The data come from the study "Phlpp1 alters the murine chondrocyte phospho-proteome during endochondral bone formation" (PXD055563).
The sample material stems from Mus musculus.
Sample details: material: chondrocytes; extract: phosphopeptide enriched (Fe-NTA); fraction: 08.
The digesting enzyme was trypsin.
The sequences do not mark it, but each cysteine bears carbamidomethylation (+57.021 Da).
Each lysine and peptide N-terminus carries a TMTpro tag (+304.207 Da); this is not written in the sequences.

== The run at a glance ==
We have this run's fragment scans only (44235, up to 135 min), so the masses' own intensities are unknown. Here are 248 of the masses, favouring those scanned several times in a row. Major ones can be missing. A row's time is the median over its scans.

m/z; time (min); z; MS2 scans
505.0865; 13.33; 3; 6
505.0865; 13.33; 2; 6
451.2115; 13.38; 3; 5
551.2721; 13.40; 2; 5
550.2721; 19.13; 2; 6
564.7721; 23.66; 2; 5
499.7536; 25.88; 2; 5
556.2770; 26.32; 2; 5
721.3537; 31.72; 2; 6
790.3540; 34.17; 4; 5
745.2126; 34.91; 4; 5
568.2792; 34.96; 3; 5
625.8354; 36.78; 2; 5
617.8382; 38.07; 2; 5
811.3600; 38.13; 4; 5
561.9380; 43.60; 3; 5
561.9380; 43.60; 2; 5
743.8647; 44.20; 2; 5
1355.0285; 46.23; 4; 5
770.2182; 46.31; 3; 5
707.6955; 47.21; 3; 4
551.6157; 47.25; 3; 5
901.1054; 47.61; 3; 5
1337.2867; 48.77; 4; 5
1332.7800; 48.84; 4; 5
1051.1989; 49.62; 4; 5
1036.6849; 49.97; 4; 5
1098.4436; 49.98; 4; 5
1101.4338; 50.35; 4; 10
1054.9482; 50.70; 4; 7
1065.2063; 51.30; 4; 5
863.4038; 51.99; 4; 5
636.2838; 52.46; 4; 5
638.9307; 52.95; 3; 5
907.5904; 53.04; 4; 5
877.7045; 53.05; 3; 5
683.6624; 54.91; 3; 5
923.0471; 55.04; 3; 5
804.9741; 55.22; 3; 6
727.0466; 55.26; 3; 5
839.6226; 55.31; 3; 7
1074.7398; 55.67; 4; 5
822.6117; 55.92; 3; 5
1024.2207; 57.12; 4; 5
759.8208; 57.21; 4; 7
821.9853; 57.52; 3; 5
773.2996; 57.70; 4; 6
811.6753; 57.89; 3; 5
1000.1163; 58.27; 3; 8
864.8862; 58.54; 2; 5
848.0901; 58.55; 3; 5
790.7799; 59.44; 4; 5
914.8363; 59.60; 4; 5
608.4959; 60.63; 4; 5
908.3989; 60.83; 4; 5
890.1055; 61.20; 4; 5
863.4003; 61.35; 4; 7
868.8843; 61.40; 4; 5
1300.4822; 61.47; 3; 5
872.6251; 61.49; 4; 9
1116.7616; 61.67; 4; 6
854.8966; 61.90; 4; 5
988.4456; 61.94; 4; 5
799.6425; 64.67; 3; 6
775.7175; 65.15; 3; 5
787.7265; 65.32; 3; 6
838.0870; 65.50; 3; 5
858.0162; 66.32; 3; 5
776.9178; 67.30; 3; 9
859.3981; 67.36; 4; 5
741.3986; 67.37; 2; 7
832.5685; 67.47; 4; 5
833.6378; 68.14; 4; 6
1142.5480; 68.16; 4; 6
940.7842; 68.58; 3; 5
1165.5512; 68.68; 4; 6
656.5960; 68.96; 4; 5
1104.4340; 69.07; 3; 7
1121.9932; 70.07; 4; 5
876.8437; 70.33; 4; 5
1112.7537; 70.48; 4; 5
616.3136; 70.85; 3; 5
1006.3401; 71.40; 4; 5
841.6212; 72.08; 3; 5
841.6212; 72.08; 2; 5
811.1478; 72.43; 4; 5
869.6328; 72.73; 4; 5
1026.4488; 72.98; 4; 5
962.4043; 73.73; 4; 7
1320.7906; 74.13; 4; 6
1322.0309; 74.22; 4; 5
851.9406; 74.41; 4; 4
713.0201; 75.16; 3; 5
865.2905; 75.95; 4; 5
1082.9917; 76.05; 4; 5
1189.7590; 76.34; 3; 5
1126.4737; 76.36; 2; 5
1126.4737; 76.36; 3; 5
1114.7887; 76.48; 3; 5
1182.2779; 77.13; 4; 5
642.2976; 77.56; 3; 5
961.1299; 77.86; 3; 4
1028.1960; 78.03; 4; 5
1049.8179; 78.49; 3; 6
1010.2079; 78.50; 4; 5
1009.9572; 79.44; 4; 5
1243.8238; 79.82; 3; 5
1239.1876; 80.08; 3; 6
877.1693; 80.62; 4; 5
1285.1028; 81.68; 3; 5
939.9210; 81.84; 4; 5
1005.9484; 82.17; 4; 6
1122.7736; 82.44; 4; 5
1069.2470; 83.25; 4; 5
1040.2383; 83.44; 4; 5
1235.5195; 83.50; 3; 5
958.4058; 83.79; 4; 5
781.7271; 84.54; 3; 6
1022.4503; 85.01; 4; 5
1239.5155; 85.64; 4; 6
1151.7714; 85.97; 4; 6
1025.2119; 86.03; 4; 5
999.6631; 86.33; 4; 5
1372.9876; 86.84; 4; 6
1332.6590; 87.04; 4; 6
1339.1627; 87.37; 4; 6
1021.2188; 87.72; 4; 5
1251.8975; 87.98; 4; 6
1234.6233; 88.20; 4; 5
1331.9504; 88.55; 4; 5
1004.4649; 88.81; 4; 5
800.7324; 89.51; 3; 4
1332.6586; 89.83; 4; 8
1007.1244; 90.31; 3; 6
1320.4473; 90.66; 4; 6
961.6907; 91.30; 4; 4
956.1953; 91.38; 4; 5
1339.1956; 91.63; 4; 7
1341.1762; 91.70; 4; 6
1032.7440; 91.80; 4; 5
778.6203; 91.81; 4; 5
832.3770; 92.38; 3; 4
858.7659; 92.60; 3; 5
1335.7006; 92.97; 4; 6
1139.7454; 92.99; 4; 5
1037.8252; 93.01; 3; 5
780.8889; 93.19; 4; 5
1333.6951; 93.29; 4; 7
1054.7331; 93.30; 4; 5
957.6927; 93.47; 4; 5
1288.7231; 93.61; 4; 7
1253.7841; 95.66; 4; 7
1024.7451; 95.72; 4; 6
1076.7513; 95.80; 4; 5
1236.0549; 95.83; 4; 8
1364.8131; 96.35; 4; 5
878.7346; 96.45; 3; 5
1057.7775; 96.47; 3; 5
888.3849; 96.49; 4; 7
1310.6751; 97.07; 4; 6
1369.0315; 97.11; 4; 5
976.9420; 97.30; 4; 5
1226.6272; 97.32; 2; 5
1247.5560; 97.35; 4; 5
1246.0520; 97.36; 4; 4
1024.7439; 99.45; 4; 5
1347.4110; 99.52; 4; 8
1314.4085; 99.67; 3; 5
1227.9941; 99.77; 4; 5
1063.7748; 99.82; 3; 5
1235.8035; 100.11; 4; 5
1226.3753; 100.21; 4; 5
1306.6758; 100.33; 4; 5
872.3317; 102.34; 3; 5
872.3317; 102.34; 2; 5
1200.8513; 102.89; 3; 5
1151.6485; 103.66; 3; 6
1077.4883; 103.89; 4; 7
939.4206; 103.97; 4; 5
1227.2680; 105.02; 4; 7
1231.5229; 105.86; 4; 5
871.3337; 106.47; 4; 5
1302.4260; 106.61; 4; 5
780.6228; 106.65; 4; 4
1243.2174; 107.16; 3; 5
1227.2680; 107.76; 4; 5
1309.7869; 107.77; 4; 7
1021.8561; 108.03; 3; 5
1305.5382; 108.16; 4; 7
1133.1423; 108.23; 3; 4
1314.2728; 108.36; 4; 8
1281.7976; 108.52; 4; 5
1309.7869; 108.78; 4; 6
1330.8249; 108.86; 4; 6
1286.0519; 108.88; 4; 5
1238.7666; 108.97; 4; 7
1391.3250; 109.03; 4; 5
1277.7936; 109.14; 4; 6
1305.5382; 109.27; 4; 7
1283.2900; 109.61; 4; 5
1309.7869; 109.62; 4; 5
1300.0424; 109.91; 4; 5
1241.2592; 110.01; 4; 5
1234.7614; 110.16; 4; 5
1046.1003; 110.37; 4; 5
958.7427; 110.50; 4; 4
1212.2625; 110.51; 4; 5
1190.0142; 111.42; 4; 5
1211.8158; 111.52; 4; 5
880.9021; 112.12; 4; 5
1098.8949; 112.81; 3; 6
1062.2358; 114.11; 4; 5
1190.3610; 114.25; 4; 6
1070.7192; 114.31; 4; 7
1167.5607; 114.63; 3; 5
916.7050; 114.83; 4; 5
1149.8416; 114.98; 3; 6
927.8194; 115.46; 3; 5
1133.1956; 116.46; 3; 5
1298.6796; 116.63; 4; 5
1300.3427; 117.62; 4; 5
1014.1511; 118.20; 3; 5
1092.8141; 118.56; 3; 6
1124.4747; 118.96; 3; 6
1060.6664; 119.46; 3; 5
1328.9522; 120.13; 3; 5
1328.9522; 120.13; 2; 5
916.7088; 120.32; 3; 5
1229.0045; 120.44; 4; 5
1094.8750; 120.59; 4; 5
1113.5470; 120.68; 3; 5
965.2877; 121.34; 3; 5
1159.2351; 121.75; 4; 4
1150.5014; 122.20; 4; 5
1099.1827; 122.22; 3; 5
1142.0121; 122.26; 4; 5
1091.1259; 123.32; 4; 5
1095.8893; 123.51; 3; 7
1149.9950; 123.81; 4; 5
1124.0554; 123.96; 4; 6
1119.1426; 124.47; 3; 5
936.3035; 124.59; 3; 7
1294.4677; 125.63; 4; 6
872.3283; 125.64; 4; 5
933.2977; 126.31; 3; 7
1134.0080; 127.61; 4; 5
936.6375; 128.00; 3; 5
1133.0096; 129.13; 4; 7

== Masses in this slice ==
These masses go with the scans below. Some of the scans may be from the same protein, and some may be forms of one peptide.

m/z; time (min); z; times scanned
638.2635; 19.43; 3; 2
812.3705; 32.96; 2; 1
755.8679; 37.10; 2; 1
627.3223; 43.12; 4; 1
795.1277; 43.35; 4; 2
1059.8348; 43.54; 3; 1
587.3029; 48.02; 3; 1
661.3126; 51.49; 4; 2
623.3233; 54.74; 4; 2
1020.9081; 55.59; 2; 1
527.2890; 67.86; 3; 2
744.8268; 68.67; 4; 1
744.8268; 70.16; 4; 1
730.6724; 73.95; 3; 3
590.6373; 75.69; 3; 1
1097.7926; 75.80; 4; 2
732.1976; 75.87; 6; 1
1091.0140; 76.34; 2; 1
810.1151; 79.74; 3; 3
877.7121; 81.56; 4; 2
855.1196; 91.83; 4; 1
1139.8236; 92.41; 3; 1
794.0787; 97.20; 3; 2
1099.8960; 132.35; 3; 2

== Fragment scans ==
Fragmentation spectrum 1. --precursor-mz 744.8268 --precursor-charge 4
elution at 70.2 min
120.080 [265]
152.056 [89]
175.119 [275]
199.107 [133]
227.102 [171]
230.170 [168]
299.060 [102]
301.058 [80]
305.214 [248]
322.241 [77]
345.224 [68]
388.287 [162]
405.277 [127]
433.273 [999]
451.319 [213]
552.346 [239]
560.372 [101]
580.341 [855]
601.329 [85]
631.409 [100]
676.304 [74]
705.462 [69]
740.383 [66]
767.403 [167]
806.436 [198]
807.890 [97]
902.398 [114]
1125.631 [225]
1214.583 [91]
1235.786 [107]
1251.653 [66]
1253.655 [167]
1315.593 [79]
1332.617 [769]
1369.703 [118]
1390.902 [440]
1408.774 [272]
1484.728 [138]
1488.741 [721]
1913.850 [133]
ID: QFPECDS[+79.9663]DEDEDFKQQDR
Chance of being right: 0.90
Fragment assignments: immonium F = 120.080, y1+ = 175.119, whole tag = 305.214, a1+ = 405.277, b1+ = 433.273, a2+ = 552.346, b2+ = 580.341, b4+ = 806.436, y6+ = 1125.631, y8+ = 1369.703, y9+ = 1484.728

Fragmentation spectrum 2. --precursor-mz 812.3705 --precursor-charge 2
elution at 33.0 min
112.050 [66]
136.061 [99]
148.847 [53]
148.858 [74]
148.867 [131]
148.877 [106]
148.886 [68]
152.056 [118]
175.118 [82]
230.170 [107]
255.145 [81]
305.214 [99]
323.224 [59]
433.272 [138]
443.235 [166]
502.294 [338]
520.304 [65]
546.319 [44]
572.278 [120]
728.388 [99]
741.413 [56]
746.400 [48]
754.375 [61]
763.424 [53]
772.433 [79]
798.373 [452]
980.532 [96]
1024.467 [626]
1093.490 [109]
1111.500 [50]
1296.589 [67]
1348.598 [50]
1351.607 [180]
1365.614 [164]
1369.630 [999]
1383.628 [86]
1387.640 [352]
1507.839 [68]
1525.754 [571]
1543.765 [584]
ID: QS[+79.9663]PEPEEGGGPR
Chance of being right: 0.99
Fragment assignments: y1+ = 175.118, y2-NH3+ = 255.145, whole tag = 305.214, b1+ = 433.272, y5+ = 443.235, b2-H3PO4+ = 502.294, y6+ = 572.278, b4-H3PO4+ = 728.388, y8+ = 798.373, y10+ = 1024.467, y11-H3PO4+ = 1093.490

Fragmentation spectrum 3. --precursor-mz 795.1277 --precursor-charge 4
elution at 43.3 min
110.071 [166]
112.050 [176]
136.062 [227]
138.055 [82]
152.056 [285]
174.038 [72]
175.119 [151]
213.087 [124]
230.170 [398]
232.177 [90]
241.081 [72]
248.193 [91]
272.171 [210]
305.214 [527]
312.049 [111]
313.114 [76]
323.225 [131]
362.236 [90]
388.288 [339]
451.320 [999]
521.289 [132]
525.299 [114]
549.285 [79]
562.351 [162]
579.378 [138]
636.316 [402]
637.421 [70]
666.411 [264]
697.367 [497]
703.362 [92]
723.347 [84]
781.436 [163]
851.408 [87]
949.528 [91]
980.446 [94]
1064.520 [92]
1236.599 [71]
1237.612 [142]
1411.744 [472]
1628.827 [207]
ID: TDDSQEKTDDS[+79.9663]QETQDSQK
Chance of being right: 0.60
Alternative assignments: TDDSQEKTDDSQET[+79.9663]QDSQK (0.35); TDDSQEKT[+79.9663]DDSQETQDSQK (0.05)
Fragment assignments for the first candidate: whole tag = 305.214, y1+ = 451.320, b2+ = 521.289, y2-NH3+ = 562.351, y2+ = 579.378, b3+ = 636.316, y3+ = 666.411, b4+ = 723.347, y4+ = 781.436, b5+ = 851.408, b6+ = 980.446, b9+ = 1628.827

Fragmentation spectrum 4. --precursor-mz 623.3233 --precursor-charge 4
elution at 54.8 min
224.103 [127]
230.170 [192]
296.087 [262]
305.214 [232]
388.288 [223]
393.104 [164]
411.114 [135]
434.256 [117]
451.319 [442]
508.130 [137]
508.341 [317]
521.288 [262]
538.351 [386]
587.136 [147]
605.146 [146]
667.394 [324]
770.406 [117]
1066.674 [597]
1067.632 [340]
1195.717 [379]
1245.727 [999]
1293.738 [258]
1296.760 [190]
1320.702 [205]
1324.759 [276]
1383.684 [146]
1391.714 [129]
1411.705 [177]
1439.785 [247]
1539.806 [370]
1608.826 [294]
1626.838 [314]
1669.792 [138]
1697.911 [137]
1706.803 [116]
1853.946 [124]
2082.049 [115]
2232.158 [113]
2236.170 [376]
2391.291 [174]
ID: RSKS[+79.9663]EDMDSVESK
Chance of being right: 0.55
Alternative assignments: RS[+79.9663]KSEDMDSVESK (0.45)
Fragment assignments for the first candidate: whole tag = 305.214, y1+ = 451.319, y2+ = 538.351, y3+ = 667.394, b8-H3PO4++ = 770.406, b6-H3PO4+ = 1293.738, b6+ = 1391.714, b8-H3PO4+ = 1539.806, b9-H3PO4+ = 1626.838, b9-H2O+ = 1706.803

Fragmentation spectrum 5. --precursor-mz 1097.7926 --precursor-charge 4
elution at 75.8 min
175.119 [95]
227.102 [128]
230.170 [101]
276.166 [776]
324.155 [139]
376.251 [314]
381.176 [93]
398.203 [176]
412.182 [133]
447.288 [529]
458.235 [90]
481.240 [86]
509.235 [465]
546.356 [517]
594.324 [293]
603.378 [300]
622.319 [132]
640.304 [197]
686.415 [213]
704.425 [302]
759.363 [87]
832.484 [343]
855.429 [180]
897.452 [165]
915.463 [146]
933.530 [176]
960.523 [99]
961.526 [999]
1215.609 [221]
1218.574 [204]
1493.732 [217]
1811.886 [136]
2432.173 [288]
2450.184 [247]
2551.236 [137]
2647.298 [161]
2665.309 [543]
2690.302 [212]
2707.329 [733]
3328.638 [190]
ID: AAVGTQEPPEGQLPGPAAEEAPGRLS[+79.9663]PPTAPDERPAADTR
Chance of being right: 0.90
Fragment assignments: y1+ = 175.119, internal EP = 227.102, y2+ = 276.166, internal EPP = 324.155, b1+ = 376.251, internal PPEG = 381.176, internal PEGQ = 412.182, b2+ = 447.288, y8++ = 458.235, internal PPEGQ = 509.235, b3+ = 546.356, b4+ = 603.378, internal PPEGQL = 622.319, b5-H2O+ = 686.415, b5+ = 704.425, b6+ = 832.484, y8-H2O+ = 897.452, y8+ = 915.463, a7+ = 933.530, b7+ = 961.526, y14+ = 1493.732

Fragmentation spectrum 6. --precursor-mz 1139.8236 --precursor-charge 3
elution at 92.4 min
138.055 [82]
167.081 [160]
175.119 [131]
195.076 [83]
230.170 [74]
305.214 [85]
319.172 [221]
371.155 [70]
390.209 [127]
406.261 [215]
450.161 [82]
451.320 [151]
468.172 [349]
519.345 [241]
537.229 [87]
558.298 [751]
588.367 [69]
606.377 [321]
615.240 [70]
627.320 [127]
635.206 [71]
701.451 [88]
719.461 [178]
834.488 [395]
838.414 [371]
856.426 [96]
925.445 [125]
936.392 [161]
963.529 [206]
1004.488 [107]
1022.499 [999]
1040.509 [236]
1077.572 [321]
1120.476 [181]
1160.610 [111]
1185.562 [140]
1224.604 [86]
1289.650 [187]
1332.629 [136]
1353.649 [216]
ID: TISIDENM[+15.9949]EPS[+79.9663]PTGDFYPSPNS[+79.9663]PAAGSR
Chance of being right: 0.85
Alternative assignments: TISIDENM[+15.9949]EPSPT[+79.9663]GDFYPSPNS[+79.9663]PAAGSR (0.10)
Fragment assignments for the first candidate: y1+ = 175.119, whole tag = 305.214, y3+ = 319.172, internal PTGD = 371.155, y4+ = 390.209, b1+ = 406.261, b2+ = 519.345, y6+ = 558.298, b3-H2O+ = 588.367, b3+ = 606.377, y7-H3PO4+ = 627.320, internal PS[+79.9663]PTGD = 635.206, b4-H2O+ = 701.451, b4+ = 719.461, b5+ = 834.488, y9-H3PO4+ = 838.414, y10-H3PO4+ = 925.445, y9+ = 936.392, b6+ = 963.529, y11-H3PO4+ = 1022.499, b7+ = 1077.572, y11+ = 1120.476, b8-CH4SO+ = 1160.610, y12-H3PO4+ = 1185.562, b8+ = 1224.604, b9-CH4SO+ = 1289.650, y13-H3PO4+ = 1332.629, b9+ = 1353.649

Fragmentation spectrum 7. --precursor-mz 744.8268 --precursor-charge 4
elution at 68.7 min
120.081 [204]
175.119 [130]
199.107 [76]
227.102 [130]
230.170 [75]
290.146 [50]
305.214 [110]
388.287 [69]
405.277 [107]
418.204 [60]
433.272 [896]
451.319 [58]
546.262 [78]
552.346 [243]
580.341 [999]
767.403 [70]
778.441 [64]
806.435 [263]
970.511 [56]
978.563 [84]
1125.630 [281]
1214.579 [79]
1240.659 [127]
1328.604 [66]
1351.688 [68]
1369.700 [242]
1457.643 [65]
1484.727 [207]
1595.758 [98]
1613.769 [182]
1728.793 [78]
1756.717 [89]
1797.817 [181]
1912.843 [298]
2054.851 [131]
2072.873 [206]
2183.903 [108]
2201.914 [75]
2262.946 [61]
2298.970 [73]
The same precursor as scan 1. Shared peaks include scan 1's b1+, b2+, b4+, y1+, y6+, y8+ and y9+.
ID: QFPECDS[+79.9663]DEDEDFKQQDR
Chance of being right: 0.99
Fragment assignments: immonium F = 120.081, y1+ = 175.119, internal PE-CO = 199.107, internal PE = 227.102, y2+ = 290.146, whole tag = 305.214, a1+ = 405.277, y3+ = 418.204, b1+ = 433.272, y4+ = 546.262, a2+ = 552.346, b2+ = 580.341, a4+ = 778.441, b4+ = 806.435, y5+ = 978.563, y6+ = 1125.630, y7+ = 1240.659, y8-H2O+ = 1351.688, y8+ = 1369.700, y9+ = 1484.727, y10-H2O+ = 1595.758, y10+ = 1613.769, y11+ = 1728.793, y12-H3PO4+ = 1797.817, y13-H3PO4+ = 1912.843, y14-H3PO4+ = 2072.873, y15-H3PO4+ = 2201.914, y16-H3PO4+ = 2298.970

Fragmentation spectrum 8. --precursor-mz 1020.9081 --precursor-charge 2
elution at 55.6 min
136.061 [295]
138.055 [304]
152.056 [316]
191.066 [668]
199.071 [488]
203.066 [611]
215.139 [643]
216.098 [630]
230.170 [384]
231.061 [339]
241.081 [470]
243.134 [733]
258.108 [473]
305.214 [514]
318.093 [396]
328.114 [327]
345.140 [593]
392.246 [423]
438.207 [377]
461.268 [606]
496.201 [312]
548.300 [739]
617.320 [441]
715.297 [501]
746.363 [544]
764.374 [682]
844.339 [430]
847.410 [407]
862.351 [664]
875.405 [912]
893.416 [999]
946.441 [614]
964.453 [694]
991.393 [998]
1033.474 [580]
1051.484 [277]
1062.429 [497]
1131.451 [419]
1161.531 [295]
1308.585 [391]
ID: SS[+79.9663]SSEEASQELESDDG
Chance of being right: 0.80
Alternative assignments: SSS[+79.9663]SEEASQELESDDG (0.15)
Fragment assignments for the first candidate: y2+ = 191.066, internal SD = 203.066, internal EL-CO = 215.139, internal SQ = 216.098, internal DD = 231.061, internal EL = 243.134, internal QE = 258.108, whole tag = 305.214, internal SDD = 318.093, internal SQE = 345.140, b1+ = 392.246, b2-H3PO4+ = 461.268, b3-H3PO4+ = 548.300, b4-H2O+ = 715.297, b5-H3PO4+ = 764.374, b5-H2O+ = 844.339, b5+ = 862.351, b6-H3PO4+ = 893.416, b7-H3PO4+ = 964.453, b6+ = 991.393, b8-H3PO4+ = 1051.484, b7+ = 1062.429, b8-H2O+ = 1131.451, b10-H3PO4+ = 1308.585

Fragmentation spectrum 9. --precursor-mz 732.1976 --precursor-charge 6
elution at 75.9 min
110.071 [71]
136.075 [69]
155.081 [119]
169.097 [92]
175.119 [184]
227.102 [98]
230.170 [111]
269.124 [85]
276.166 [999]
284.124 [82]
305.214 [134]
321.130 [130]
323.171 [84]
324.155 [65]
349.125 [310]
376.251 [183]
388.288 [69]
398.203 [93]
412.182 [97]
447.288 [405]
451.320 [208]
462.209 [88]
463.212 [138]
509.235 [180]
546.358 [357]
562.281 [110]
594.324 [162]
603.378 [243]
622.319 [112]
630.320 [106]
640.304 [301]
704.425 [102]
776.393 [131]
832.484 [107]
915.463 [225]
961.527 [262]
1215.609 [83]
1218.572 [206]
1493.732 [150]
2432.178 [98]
Same neutral mass as scan 5, in a different charge state and at about the same time. The peaks in common include that scan's b4+, b5+, b6+, b7+, y1+, y2+, y8+ and y14+.
ID: AAVGTQEPPEGQLPGPAAEEAPGRLS[+79.9663]PPTAPDERPAADTR
Chance of being right: 0.90
Fragment assignments: internal PG = 155.081, internal PA = 169.097, y1+ = 175.119, internal EP = 227.102, y2+ = 276.166, internal PEG = 284.124, whole tag = 305.214, internal PGPA = 323.171, internal EPP = 324.155, b1+ = 376.251, internal PEGQ = 412.182, b2+ = 447.288, internal PPEGQ = 509.235, b3+ = 546.358, b4+ = 603.378, internal PPEGQL = 622.319, y6+ = 630.320, b5+ = 704.425, b6+ = 832.484, y8+ = 915.463, b7+ = 961.527, y14+ = 1493.732

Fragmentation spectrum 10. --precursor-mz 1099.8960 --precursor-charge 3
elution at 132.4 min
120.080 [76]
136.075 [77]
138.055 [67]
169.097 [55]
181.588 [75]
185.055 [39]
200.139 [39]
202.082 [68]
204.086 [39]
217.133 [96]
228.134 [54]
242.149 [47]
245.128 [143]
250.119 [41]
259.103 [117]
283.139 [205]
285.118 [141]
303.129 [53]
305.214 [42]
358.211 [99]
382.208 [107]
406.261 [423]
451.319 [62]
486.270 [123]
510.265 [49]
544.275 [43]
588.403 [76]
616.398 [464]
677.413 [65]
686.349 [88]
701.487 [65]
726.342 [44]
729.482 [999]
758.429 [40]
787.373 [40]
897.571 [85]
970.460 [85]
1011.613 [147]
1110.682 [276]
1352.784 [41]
ID: TPILPANVQNYGLNIIGEPFLQAETS[+79.9663]N
Chance of being right: 0.75
Alternative assignments: TPILPANVQNYGLNIIGEPFLQAET[+79.9663]SN (0.15)
Fragment assignments for the first candidate: immonium F = 120.080, immonium Y = 136.075, internal PA = 169.097, internal VQ-CO = 200.139, y2-H3PO4+ = 202.082, internal PF-CO = 217.133, internal VQ = 228.134, internal LQ = 242.149, internal PF = 245.128, internal PAN = 283.139, y3-H3PO4+ = 303.129, whole tag = 305.214, internal PFL = 358.211, internal PANV = 382.208, b1+ = 406.261, internal PFLQ = 486.270, internal PANVQ = 510.265, a3+ = 588.403, b3+ = 616.398, internal PFLQAE = 686.349, a4+ = 701.487, b4+ = 729.482, b6+ = 897.571, b7+ = 1011.613, b8+ = 1110.682, b10+ = 1352.784

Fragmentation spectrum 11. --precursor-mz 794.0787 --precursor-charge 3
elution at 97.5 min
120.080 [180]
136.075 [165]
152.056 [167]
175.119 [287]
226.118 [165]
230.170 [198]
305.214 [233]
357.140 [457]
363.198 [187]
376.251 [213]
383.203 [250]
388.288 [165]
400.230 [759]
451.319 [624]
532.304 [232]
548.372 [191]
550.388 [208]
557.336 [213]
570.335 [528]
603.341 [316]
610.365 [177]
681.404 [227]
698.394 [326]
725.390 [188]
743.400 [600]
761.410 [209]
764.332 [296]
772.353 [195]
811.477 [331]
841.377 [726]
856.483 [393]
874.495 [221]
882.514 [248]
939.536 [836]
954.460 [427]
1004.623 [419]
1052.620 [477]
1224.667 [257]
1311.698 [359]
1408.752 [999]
ID: ASS[+79.9663]AASLPSGDLGALQGLPQR
Chance of being right: 0.55
Alternative assignments: AS[+79.9663]SAASLPSGDLGALQGLPQR (0.40)
Fragment assignments for the first candidate: y1+ = 175.119, internal PQ = 226.118, whole tag = 305.214, internal PSGD = 357.140, b1+ = 376.251, y3-NH3+ = 383.203, y3+ = 400.230, b3-H3PO4+ = 532.304, y5+ = 570.335, b4-H3PO4+ = 603.341, y6+ = 698.394, b5+ = 772.353, y7+ = 811.477, b6-H2O+ = 841.377, b7-H3PO4+ = 874.495, y8+ = 882.514, y9+ = 939.536, b7-H2O+ = 954.460, y10+ = 1052.620, y12+ = 1224.667, y13+ = 1311.698, y14+ = 1408.752

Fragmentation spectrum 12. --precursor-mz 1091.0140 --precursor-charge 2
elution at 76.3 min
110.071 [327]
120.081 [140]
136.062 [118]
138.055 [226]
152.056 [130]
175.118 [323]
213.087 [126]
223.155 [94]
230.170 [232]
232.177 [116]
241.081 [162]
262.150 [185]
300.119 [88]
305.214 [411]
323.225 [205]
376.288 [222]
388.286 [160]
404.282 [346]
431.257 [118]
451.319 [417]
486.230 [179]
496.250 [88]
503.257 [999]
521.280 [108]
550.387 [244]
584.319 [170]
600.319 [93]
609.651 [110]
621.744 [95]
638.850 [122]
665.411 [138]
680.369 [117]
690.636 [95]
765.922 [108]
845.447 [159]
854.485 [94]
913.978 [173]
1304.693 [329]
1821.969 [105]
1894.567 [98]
ID: no peptide assigned

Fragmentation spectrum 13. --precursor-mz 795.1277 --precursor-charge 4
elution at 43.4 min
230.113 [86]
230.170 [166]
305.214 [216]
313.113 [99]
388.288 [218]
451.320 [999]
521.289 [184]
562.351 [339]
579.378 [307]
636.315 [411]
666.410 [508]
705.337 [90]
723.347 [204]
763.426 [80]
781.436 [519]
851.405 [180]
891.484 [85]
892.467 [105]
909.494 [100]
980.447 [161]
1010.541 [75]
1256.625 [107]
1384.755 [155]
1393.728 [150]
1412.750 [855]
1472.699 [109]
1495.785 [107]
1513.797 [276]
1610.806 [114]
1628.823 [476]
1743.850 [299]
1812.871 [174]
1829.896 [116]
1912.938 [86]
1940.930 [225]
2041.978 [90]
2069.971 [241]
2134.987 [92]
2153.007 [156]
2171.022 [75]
ID: TDDSQEKTDDS[+79.9663]QETQDSQK
Chance of being right: 0.98
Fragment assignments: internal TQ = 230.113, whole tag = 305.214, y1+ = 451.320, b2+ = 521.289, y2-NH3+ = 562.351, y2+ = 579.378, b3+ = 636.315, y3+ = 666.410, b4-H2O+ = 705.337, b4+ = 723.347, y4-H2O+ = 763.426, y4+ = 781.436, b5+ = 851.405, y5-H2O+ = 891.484, y5-NH3+ = 892.467, y5+ = 909.494, b6+ = 980.447, y6+ = 1010.541, a7+ = 1384.755, b7+ = 1412.750, b8-H2O+ = 1495.785, b8+ = 1513.797, b9-H2O+ = 1610.806, b9+ = 1628.823, b10+ = 1743.850, b11-H3PO4+ = 1812.871, b12-H3PO4+ = 1940.930, b13-H3PO4+ = 2069.971, b14-H3PO4+ = 2171.022

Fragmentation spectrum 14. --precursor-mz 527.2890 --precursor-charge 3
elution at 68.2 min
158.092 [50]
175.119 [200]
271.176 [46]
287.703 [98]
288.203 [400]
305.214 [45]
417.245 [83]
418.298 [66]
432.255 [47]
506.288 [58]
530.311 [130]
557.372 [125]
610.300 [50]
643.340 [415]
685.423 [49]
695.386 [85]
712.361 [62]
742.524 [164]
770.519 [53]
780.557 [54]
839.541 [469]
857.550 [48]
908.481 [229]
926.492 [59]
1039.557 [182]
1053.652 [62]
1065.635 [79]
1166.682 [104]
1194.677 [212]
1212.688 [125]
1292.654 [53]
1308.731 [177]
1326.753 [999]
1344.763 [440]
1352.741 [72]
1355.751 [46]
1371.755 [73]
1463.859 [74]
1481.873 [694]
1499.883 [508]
ID: LRPVS[+79.9663]PEEIR
Chance of being right: 0.99
Fragment assignments: y1-NH3+ = 158.092, y1+ = 175.119, y2-NH3+ = 271.176, b2++ = 287.703, y2+ = 288.203, whole tag = 305.214, y3+ = 417.245, b1+ = 418.298, b2-NH3+ = 557.372, y5+ = 643.340, y6-H3PO4+ = 712.361, a4+ = 742.524, b4+ = 770.519, b5-H3PO4+ = 839.541, y8-H3PO4+ = 908.481, b7-H3PO4+ = 1065.635, b8-H3PO4+ = 1194.677, b8+ = 1292.654

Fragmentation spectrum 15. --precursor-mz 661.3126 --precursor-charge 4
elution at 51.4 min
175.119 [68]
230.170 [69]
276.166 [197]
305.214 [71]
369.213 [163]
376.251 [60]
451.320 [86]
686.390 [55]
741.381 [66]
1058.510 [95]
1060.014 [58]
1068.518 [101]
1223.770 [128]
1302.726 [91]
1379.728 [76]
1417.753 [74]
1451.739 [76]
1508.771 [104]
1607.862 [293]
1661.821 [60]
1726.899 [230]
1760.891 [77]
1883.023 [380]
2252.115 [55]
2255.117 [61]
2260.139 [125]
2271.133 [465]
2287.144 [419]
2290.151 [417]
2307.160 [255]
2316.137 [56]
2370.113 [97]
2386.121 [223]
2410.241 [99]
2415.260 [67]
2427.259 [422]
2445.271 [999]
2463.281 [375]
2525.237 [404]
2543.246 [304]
ID: S[+79.9663]S[+79.9663]RSVEDDKEGHLVCR
Chance of being right: 0.40
Alternative assignments: S[+79.9663]SRS[+79.9663]VEDDKEGHLVCR (0.40); SS[+79.9663]RS[+79.9663]VEDDKEGHLVCR (0.10)
Fragment assignments for the first candidate: y1+ = 175.119, whole tag = 305.214, y6+ = 741.381, y8+ = 1302.726, y9+ = 1417.753, y11+ = 1661.821, y12+ = 1760.891

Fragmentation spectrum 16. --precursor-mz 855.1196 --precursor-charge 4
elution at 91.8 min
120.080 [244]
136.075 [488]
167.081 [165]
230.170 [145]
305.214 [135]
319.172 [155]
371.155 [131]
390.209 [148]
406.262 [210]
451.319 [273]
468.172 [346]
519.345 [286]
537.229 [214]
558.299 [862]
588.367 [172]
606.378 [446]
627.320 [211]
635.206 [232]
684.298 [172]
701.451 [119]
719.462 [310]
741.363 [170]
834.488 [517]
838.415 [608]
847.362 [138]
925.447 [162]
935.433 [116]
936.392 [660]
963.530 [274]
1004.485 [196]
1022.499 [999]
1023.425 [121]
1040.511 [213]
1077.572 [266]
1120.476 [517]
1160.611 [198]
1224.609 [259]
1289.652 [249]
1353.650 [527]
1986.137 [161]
Same neutral mass as scan 6, at another charge. Recurring here: that scan's b7+, b8+, b9+, y3+, y4+, y6+, y9+ and y11+.
ID: TISIDENM[+15.9949]EPS[+79.9663]PTGDFYPSPNS[+79.9663]PAAGSR
Chance of being right: 0.85
Alternative assignments: TISIDENM[+15.9949]EPSPT[+79.9663]GDFYPSPNS[+79.9663]PAAGSR (0.10)
Fragment assignments for the first candidate: immonium F = 120.080, immonium Y = 136.075, whole tag = 305.214, y3+ = 319.172, internal PTGD = 371.155, y4+ = 390.209, b1+ = 406.262, b2+ = 519.345, y6+ = 558.299, b3-H2O+ = 588.367, b3+ = 606.378, y7-H3PO4+ = 627.320, internal PS[+79.9663]PTGD = 635.206, b4-H2O+ = 701.451, b4+ = 719.462, y8-H3PO4+ = 741.363, b5+ = 834.488, y9-H3PO4+ = 838.415, y10-H3PO4+ = 925.447, y9+ = 936.392, b6+ = 963.530, y11-H3PO4+ = 1022.499, y10+ = 1023.425, b7+ = 1077.572, y11+ = 1120.476, b8-CH4SO+ = 1160.611, b8+ = 1224.609, b9-CH4SO+ = 1289.652, b9+ = 1353.650

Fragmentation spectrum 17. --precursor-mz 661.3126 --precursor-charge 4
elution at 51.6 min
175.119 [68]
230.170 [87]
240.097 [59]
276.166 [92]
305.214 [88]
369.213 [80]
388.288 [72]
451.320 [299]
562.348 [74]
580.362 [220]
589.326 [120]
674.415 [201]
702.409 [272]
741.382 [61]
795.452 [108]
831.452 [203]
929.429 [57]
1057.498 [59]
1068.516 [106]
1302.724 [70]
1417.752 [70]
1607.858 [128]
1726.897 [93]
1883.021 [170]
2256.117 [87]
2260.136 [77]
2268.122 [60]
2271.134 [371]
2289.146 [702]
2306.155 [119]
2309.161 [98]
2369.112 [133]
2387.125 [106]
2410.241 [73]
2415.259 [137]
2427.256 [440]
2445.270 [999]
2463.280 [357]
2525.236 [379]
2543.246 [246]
ID: S[+79.9663]S[+79.9663]RSVEDDKEGHLVCR
Chance of being right: 0.40
Alternative assignments: S[+79.9663]SRS[+79.9663]VEDDKEGHLVCR (0.35); SS[+79.9663]RS[+79.9663]VEDDKEGHLVCR (0.15)
Fragment assignments for the first candidate: y1+ = 175.119, whole tag = 305.214, y6+ = 741.382, y8+ = 1302.724, y9+ = 1417.752

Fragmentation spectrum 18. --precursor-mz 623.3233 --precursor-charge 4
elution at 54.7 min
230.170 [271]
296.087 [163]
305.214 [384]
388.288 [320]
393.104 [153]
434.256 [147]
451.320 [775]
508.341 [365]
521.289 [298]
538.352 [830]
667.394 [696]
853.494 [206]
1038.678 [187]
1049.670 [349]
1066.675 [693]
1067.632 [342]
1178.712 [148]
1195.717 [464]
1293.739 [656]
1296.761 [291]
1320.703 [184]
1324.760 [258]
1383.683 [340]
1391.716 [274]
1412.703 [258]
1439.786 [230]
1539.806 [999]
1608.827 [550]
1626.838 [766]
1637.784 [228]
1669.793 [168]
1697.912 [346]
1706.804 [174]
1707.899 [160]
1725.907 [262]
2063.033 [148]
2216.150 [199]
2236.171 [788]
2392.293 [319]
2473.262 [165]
ID: RSKS[+79.9663]EDMDSVESK
Chance of being right: 0.60
Alternative assignments: RS[+79.9663]KSEDMDSVESK (0.40)
Fragment assignments for the first candidate: whole tag = 305.214, y1+ = 451.320, y2+ = 538.352, y3+ = 667.394, y5+ = 853.494, b4-H3PO4+ = 1049.670, b5-H3PO4+ = 1178.712, b6-H3PO4+ = 1293.739, b6+ = 1391.716, b8-H3PO4+ = 1539.806, b9-H3PO4+ = 1626.838, b8+ = 1637.784, b9-H2O+ = 1706.804, b10-H3PO4+ = 1725.907

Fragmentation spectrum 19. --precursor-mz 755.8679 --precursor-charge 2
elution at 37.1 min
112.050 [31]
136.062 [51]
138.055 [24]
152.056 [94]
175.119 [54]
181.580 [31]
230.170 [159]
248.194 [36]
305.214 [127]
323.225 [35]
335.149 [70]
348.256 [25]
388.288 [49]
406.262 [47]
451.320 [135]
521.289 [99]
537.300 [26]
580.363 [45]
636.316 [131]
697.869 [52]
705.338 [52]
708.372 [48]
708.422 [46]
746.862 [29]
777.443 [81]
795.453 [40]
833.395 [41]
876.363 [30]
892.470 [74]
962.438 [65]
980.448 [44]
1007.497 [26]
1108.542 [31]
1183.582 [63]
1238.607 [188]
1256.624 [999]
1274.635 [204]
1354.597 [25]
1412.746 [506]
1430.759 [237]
Relative to scan 13, the neutral mass is about 1666.76 Da lighter. Recurring here: scan 13's b2+, b3+ and y1+.
ID: TDDS[+79.9663]QEK
Chance of being right: 0.99
Fragment assignments: whole tag = 305.214, b1+ = 406.262, y1+ = 451.320, b2+ = 521.289, y2+ = 580.363, b3+ = 636.316, b4-H3PO4+ = 705.338, y3+ = 708.422, precursor-H2O++ = 746.862, y4-H3PO4+ = 777.443, b5-H3PO4+ = 833.395, y5-H3PO4+ = 892.470, b6-H3PO4+ = 962.438, y6-H3PO4+ = 1007.497

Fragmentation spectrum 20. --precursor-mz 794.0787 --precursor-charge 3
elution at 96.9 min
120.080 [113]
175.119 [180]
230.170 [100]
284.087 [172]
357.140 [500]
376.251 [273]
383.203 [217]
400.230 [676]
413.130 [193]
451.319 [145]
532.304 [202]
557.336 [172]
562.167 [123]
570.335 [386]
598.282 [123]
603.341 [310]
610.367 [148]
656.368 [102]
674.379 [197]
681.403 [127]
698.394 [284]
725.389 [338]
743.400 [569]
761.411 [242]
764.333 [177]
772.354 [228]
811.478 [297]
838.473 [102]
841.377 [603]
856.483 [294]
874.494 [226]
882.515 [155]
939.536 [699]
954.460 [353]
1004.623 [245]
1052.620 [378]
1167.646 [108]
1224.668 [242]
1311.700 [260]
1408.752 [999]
ID: ASS[+79.9663]AASLPSGDLGALQGLPQR
Chance of being right: 0.60
Alternative assignments: AS[+79.9663]SAASLPSGDLGALQGLPQR (0.40)
Fragment assignments for the first candidate: y1+ = 175.119, internal PSGD = 357.140, b1+ = 376.251, y3-NH3+ = 383.203, y3+ = 400.230, b3-H3PO4+ = 532.304, y5+ = 570.335, b4-H3PO4+ = 603.341, b5-H3PO4+ = 674.379, y6+ = 698.394, b5+ = 772.354, y7+ = 811.478, b6-H2O+ = 841.377, b7-H3PO4+ = 874.494, y8+ = 882.515, y9+ = 939.536, b7-H2O+ = 954.460, y10+ = 1052.620, y11+ = 1167.646, y12+ = 1224.668, y13+ = 1311.700, y14+ = 1408.752

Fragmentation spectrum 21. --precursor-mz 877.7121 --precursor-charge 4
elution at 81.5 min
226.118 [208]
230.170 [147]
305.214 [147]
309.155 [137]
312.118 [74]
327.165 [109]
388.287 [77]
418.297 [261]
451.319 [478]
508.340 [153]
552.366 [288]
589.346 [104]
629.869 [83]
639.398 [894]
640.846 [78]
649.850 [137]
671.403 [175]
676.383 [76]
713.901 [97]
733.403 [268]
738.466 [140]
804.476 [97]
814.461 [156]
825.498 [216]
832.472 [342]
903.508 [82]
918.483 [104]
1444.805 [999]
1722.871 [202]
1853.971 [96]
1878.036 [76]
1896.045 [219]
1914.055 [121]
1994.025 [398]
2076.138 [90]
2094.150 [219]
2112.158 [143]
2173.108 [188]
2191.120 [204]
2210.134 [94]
ID: LSVGSVSSRPST[+79.9663]PTLGTPTPQTM[+15.9949]SVSTK
Chance of being right: 0.35
Alternative assignments: LSVGSVSSRPS[+79.9663]TPTLGTPTPQTM[+15.9949]SVSTK (0.20); LSVGS[+79.9663]VSSRPSTPTLGTPTPQTM[+15.9949]SVSTK (0.05); LSVGSVSSRPSTPTLGT[+79.9663]PTPQTM[+15.9949]SVSTK (0.05); anything else (0.35)
Fragment assignments for the first candidate: internal PQ = 226.118, whole tag = 305.214, internal TPQ-H2O = 309.155, internal TPQ = 327.165, b1+ = 418.297, y1+ = 451.319, y2+ = 552.366, b9++ = 589.346, y3+ = 639.398, y9-H2O++ = 640.846, y9++ = 649.850, y4+ = 738.466, y5+ = 825.498, b15-H2O++ = 918.483, b12-H3PO4+ = 1444.805, b14-H2O+ = 1722.871, b15+ = 1853.971, b17-H3PO4+ = 1914.055, b17-H2O+ = 1994.025, b19-H3PO4+ = 2112.158, b19+ = 2210.134

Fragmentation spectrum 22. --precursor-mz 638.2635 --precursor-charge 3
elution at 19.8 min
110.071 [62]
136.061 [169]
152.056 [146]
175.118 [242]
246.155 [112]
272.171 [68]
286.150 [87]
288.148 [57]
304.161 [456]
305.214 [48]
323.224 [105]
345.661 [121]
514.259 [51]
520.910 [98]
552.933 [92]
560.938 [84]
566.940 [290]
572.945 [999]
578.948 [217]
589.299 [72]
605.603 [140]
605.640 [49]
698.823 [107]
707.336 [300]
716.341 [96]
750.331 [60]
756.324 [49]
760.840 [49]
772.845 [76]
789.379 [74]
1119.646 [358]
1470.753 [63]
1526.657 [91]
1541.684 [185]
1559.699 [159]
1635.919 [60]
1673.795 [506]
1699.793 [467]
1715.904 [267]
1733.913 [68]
ID: RS[+79.9663]PSS[+79.9663]EDDRDER
Chance of being right: 0.50
Alternative assignments: RS[+79.9663]PS[+79.9663]SEDDRDER (0.30); RSPS[+79.9663]S[+79.9663]EDDRDER (0.05)
Fragment assignments for the first candidate: y1+ = 175.118, y2-H2O+ = 286.150, y4++ = 288.148, y2+ = 304.161, whole tag = 305.214, y5++ = 345.661, precursor-H3PO4+++ = 605.603, b9-H3PO4++ = 698.823, b10-H3PO4++ = 756.324

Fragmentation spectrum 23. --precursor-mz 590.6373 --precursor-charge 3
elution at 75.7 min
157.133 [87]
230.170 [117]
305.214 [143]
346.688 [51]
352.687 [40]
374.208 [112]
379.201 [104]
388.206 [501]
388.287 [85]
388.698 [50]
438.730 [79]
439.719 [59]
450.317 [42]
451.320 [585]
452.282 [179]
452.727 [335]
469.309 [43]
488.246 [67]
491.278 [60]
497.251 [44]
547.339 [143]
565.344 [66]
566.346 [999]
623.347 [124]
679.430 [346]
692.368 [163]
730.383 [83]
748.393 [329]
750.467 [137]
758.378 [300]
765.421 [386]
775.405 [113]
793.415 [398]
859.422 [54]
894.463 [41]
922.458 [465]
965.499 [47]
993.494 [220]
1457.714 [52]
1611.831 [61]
ID: FNGS[+79.9663]TEALDK
Chance of being right: 0.95
Fragment assignments: whole tag = 305.214, y1+ = 451.320, b1+ = 452.282, y2+ = 566.346, b3+ = 623.347, y3+ = 679.430, b4-H3PO4+ = 692.368, y4+ = 750.467, b5-H3PO4+ = 793.415, b6-H3PO4+ = 922.458, b7-H3PO4+ = 993.494

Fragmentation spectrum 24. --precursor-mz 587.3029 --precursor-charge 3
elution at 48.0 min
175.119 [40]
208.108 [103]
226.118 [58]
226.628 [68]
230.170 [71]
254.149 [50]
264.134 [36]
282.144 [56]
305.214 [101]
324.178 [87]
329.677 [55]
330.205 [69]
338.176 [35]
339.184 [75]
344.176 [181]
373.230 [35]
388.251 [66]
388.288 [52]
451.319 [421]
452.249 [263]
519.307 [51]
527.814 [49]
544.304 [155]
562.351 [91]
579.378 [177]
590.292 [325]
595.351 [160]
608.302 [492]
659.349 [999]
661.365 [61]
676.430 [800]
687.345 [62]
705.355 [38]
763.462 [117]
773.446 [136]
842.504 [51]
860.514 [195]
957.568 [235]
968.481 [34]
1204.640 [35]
ID: M[+15.9949]SS[+79.9663]PPPSPQK
Chance of being right: 0.85
Alternative assignments: M[+15.9949]S[+79.9663]SPPPSPQK (0.10)
Fragment assignments for the first candidate: internal PQ = 226.118, internal PPS-H2O = 264.134, internal PPS = 282.144, whole tag = 305.214, y3-NH3++ = 330.205, y4-H2O++ = 373.230, y1+ = 451.319, b1+ = 452.249, y7++ = 527.814, y2-NH3+ = 562.351, y2+ = 579.378, b3-H3PO4+ = 608.302, y3+ = 676.430, b4-H3PO4+ = 705.355, y4+ = 763.462, y5-H2O+ = 842.504, y5+ = 860.514, y6+ = 957.568

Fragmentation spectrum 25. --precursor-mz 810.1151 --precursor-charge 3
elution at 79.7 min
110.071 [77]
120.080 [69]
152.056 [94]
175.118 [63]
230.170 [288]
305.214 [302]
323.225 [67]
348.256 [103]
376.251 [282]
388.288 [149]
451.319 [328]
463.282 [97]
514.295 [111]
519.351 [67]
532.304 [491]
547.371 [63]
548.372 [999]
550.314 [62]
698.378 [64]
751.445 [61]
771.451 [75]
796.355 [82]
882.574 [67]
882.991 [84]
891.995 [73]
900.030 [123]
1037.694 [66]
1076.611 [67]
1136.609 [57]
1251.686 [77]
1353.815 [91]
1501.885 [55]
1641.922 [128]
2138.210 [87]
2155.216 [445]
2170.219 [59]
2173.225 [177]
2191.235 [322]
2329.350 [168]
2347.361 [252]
ID: ASS[+79.9663]PSLFSTEGKPK
Chance of being right: 0.95
Fragment assignments: immonium F = 120.080, whole tag = 305.214, a1+ = 348.256, b1+ = 376.251, y1+ = 451.319, b2+ = 463.282, y4++ = 519.351, b3-H3PO4+ = 532.304, y2+ = 548.372, y8++ = 751.445, b5-H2O+ = 796.355, b12-H3PO4++ = 891.995, y11++ = 900.030, y4+ = 1037.694, y8+ = 1501.885

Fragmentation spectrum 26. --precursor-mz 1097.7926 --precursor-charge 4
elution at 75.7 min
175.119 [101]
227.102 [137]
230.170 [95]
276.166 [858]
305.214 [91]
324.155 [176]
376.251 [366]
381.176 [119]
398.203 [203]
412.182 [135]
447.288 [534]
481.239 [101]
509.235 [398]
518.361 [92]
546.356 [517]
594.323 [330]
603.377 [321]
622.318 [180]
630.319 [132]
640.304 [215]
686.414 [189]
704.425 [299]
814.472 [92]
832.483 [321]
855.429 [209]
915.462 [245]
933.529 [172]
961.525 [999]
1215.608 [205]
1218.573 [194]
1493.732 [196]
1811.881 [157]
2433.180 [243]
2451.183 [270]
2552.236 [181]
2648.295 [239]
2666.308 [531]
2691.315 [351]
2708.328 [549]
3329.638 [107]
The same precursor as scan 5 and at about the same time. The peaks in common include that scan's b4+, b5+, b6+, b7+, y1+, y2+, y8+ and y14+.
ID: AAVGTQEPPEGQLPGPAAEEAPGRLS[+79.9663]PPTAPDERPAADTR
Chance of being right: 0.90
Fragment assignments: y1+ = 175.119, internal EP = 227.102, y2+ = 276.166, whole tag = 305.214, internal EPP = 324.155, b1+ = 376.251, internal PPEG = 381.176, internal PEGQ = 412.182, b2+ = 447.288, internal PPEGQ = 509.235, a3+ = 518.361, b3+ = 546.356, b4+ = 603.377, internal PPEGQL = 622.318, y6+ = 630.319, b5-H2O+ = 686.414, b5+ = 704.425, b6-H2O+ = 814.472, b6+ = 832.483, y8+ = 915.462, a7+ = 933.529, b7+ = 961.525, y14+ = 1493.732, y27-H3PO4+ = 2708.328, y33-H3PO4+ = 3329.638

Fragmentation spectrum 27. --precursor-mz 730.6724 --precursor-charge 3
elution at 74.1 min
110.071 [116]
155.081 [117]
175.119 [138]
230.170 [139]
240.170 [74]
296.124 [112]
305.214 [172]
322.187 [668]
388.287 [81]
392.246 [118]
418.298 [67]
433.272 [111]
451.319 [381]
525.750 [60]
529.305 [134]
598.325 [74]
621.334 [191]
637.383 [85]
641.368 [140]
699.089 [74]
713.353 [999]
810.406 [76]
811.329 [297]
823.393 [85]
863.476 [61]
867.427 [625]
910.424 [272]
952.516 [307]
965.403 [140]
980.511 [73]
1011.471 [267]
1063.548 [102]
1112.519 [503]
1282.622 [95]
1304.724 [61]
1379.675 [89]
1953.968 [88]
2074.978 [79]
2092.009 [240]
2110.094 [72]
ID: SHS[+79.9663]DPGITTSSDIADFR
Chance of being right: 0.99
Fragment assignments: immonium H = 110.071, internal PG = 155.081, y1+ = 175.119, whole tag = 305.214, y2+ = 322.187, b1+ = 392.246, b2+ = 529.305, b3-H3PO4+ = 598.325, y5+ = 621.334, b4-H3PO4+ = 713.353, b5-H3PO4+ = 810.406, b4+ = 811.329, y7+ = 823.393, b6-H3PO4+ = 867.427, y8+ = 910.424, b6+ = 965.403, b7-H3PO4+ = 980.511, y9+ = 1011.471, y10+ = 1112.519, y12+ = 1282.622, y13+ = 1379.675

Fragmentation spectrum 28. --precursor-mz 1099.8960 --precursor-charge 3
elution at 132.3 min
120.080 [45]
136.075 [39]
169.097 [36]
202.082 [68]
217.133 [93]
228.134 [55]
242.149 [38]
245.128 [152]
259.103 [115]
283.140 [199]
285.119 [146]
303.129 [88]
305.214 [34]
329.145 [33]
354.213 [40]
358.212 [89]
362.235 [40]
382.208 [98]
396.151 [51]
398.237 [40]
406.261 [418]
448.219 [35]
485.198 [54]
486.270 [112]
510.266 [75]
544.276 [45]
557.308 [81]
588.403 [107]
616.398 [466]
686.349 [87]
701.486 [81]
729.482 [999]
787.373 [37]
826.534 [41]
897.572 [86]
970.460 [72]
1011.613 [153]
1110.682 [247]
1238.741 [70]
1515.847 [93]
ID: TPILPANVQNYGLNIIGEPFLQAETS[+79.9663]N
Chance of being right: 0.75
Alternative assignments: TPILPANVQNYGLNIIGEPFLQAET[+79.9663]SN (0.15)
Fragment assignments for the first candidate: immonium F = 120.080, immonium Y = 136.075, internal PA = 169.097, y2-H3PO4+ = 202.082, internal PF-CO = 217.133, internal VQ = 228.134, internal LQ = 242.149, internal PF = 245.128, internal PAN = 283.140, y3-H3PO4+ = 303.129, whole tag = 305.214, internal QAE = 329.145, internal PFL = 358.212, internal PANV = 382.208, internal GLNI = 398.237, b1+ = 406.261, internal NYGL = 448.219, internal PFLQ = 486.270, internal PANVQ = 510.266, internal PFLQA = 557.308, a3+ = 588.403, b3+ = 616.398, internal PFLQAE = 686.349, a4+ = 701.486, b4+ = 729.482, b5+ = 826.534, b6+ = 897.572, b7+ = 1011.613, b8+ = 1110.682, b9+ = 1238.741, b11+ = 1515.847

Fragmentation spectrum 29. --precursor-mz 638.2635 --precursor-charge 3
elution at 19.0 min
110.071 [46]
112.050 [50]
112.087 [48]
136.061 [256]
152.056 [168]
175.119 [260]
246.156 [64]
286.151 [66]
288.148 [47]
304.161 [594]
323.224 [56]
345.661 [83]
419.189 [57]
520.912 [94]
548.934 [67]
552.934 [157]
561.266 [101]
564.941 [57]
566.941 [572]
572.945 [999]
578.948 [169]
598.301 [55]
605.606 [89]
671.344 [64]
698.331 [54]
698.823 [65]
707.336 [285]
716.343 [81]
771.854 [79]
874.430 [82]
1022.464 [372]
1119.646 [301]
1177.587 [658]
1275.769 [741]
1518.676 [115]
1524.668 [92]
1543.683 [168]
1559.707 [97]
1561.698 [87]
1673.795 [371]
ID: RS[+79.9663]PSS[+79.9663]EDDRDER
Chance of being right: 0.50
Alternative assignments: RS[+79.9663]PS[+79.9663]SEDDRDER (0.30); RSPS[+79.9663]S[+79.9663]EDDRDER (0.05)
Fragment assignments for the first candidate: immonium R-NH3 = 112.087, y1+ = 175.119, y2-H2O+ = 286.151, y4++ = 288.148, y2+ = 304.161, y5++ = 345.661, y3+ = 419.189, precursor-H3PO4+++ = 605.606

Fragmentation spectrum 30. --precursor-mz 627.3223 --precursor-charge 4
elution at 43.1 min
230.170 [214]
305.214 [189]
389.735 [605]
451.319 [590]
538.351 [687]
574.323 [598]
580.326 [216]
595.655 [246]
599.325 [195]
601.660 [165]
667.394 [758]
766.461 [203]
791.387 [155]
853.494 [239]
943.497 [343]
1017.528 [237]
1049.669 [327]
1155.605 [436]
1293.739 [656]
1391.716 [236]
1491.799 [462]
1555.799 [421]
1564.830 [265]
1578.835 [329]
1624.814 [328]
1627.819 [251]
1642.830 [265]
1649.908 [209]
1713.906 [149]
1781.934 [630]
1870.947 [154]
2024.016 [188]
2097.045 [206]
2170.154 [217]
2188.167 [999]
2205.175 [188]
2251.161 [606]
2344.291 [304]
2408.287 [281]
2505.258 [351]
ID: RSKS[+79.9663]EDM[+15.9949]DSVESK
Chance of being right: 0.65
Alternative assignments: RS[+79.9663]KSEDM[+15.9949]DSVESK (0.30)
Fragment assignments for the first candidate: whole tag = 305.214, y1+ = 451.319, y2+ = 538.351, b4++ = 574.323, y3+ = 667.394, y4+ = 766.461, y5+ = 853.494, b4-H3PO4+ = 1049.669, b6-H3PO4+ = 1293.739, b6+ = 1391.716, b8-H3PO4+ = 1555.799, b9-H3PO4+ = 1642.830, b11-H3PO4+ = 1870.947

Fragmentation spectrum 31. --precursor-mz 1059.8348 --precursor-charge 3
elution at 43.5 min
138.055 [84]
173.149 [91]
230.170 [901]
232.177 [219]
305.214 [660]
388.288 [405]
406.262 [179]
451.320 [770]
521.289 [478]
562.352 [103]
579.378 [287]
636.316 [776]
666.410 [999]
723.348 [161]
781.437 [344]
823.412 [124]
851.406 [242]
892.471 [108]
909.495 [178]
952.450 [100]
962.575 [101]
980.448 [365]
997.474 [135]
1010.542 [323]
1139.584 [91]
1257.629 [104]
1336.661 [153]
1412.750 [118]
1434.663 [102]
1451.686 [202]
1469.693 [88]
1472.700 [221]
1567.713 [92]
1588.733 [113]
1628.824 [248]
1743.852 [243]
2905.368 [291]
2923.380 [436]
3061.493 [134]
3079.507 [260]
The same neutral mass as scan 13, in a different charge state and at about the same time. Recurring here: scan 13's b9+, b10+, y1+, y2+, y3+, y4+, y5+ and y6+.
ID: TDDSQEKTDDS[+79.9663]QETQDSQK
Chance of being right: 0.99
Fragment assignments: whole tag = 305.214, b1+ = 406.262, y1+ = 451.320, b2+ = 521.289, y2-NH3+ = 562.352, y2+ = 579.378, b3+ = 636.316, y3+ = 666.410, b4+ = 723.348, y4+ = 781.437, a5+ = 823.412, b5+ = 851.406, y5-NH3+ = 892.471, y5+ = 909.495, a6+ = 952.450, b6+ = 980.448, y6+ = 1010.542, y7+ = 1139.584, y9-H3PO4+ = 1336.661, b7+ = 1412.750, y10-H3PO4+ = 1451.686, b9+ = 1628.824, b10+ = 1743.852

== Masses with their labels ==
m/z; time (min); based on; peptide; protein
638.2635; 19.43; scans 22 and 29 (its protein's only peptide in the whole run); RS[+79.9663]PSS[+79.9663]EDDRDER (site uncertain); Katnb1 (rests on one peptide)
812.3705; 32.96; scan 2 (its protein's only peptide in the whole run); QS[+79.9663]PEPEEGGGPR; Smad6 (rests on one peptide)
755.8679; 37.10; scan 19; TDDS[+79.9663]QEK; Mcm3
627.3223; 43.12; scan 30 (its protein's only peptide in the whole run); RSKS[+79.9663]EDM[+15.9949]DSVESK (site uncertain); Atf7ip (rests on one peptide)
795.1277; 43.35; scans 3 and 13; TDDSQEKTDDS[+79.9663]QETQDSQK; Mcm3
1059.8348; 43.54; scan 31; TDDSQEKTDDS[+79.9663]QETQDSQK; Mcm3
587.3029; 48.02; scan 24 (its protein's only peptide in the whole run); M[+15.9949]SS[+79.9663]PPPSPQK (site uncertain); Fndc3a (rests on one peptide)
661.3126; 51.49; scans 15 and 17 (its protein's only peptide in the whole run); S[+79.9663]S[+79.9663]RSVEDDKEGHLVCR (site uncertain); Clk3 (rests on one peptide)
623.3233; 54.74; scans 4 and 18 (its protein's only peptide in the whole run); RSKS[+79.9663]EDMDSVESK (site uncertain); Atf7ip (rests on one peptide)
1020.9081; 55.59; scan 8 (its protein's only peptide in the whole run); SS[+79.9663]SSEEASQELESDDG (site uncertain); Pid1 (rests on one peptide)
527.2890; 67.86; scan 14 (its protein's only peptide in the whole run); LRPVS[+79.9663]PEEIR; Spire1 (rests on one peptide)
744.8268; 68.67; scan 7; QFPECDS[+79.9663]DEDEDFKQQDR; Septin5
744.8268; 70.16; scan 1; QFPECDS[+79.9663]DEDEDFKQQDR; Septin5
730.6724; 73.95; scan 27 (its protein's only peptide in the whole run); SHS[+79.9663]DPGITTSSDIADFR; Entrep3 (rests on one peptide)
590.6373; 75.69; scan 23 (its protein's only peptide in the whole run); FNGS[+79.9663]TEALDK; Ppp1r9b (rests on one peptide)
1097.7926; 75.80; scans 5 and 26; AAVGTQEPPEGQLPGPAAEEAPGRLS[+79.9663]PPTAPDERPAADTR; Arhgap23
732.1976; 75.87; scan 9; AAVGTQEPPEGQLPGPAAEEAPGRLS[+79.9663]PPTAPDERPAADTR; Arhgap23
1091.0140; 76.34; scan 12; unknown; -
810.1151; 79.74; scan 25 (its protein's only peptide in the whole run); ASS[+79.9663]PSLFSTEGKPK; Sh3kbp1 (rests on one peptide)
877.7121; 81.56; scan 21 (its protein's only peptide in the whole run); LSVGSVSSRPST[+79.9663]PTLGTPTPQTM[+15.9949]SVSTK (only a guess); Taf9, if the peptide is right (rests on one peptide)
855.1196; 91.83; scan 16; TISIDENM[+15.9949]EPS[+79.9663]PTGDFYPSPNS[+79.9663]PAAGSR (site uncertain); Nfib
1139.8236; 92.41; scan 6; TISIDENM[+15.9949]EPS[+79.9663]PTGDFYPSPNS[+79.9663]PAAGSR (site uncertain); Nfib
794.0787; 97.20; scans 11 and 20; ASS[+79.9663]AASLPSGDLGALQGLPQR (site uncertain); Arhgap23
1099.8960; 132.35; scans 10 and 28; TPILPANVQNYGLNIIGEPFLQAETS[+79.9663]N (site uncertain); Nfib

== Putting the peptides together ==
- Scans 3, 13, 19 and 31: 2 peptides of DNA replication licensing factor MCM3 (Mcm3, P25206). These scans cover residues 722-740 of its 812 residues.
- Scans 5, 9, 11, 20 and 26: 2 peptides of Rho GTPase-activating protein 23 (Arhgap23, Q69ZH9). These scans cover residues 1196-1235 and 1452-1472 of its 1483 residues.
- Scans 6, 10, 16 and 28: 2 peptides of Nuclear factor 1 B-type (Nfib, P97863). These scans cover residues 274-301 and 544-570 of its 570 residues.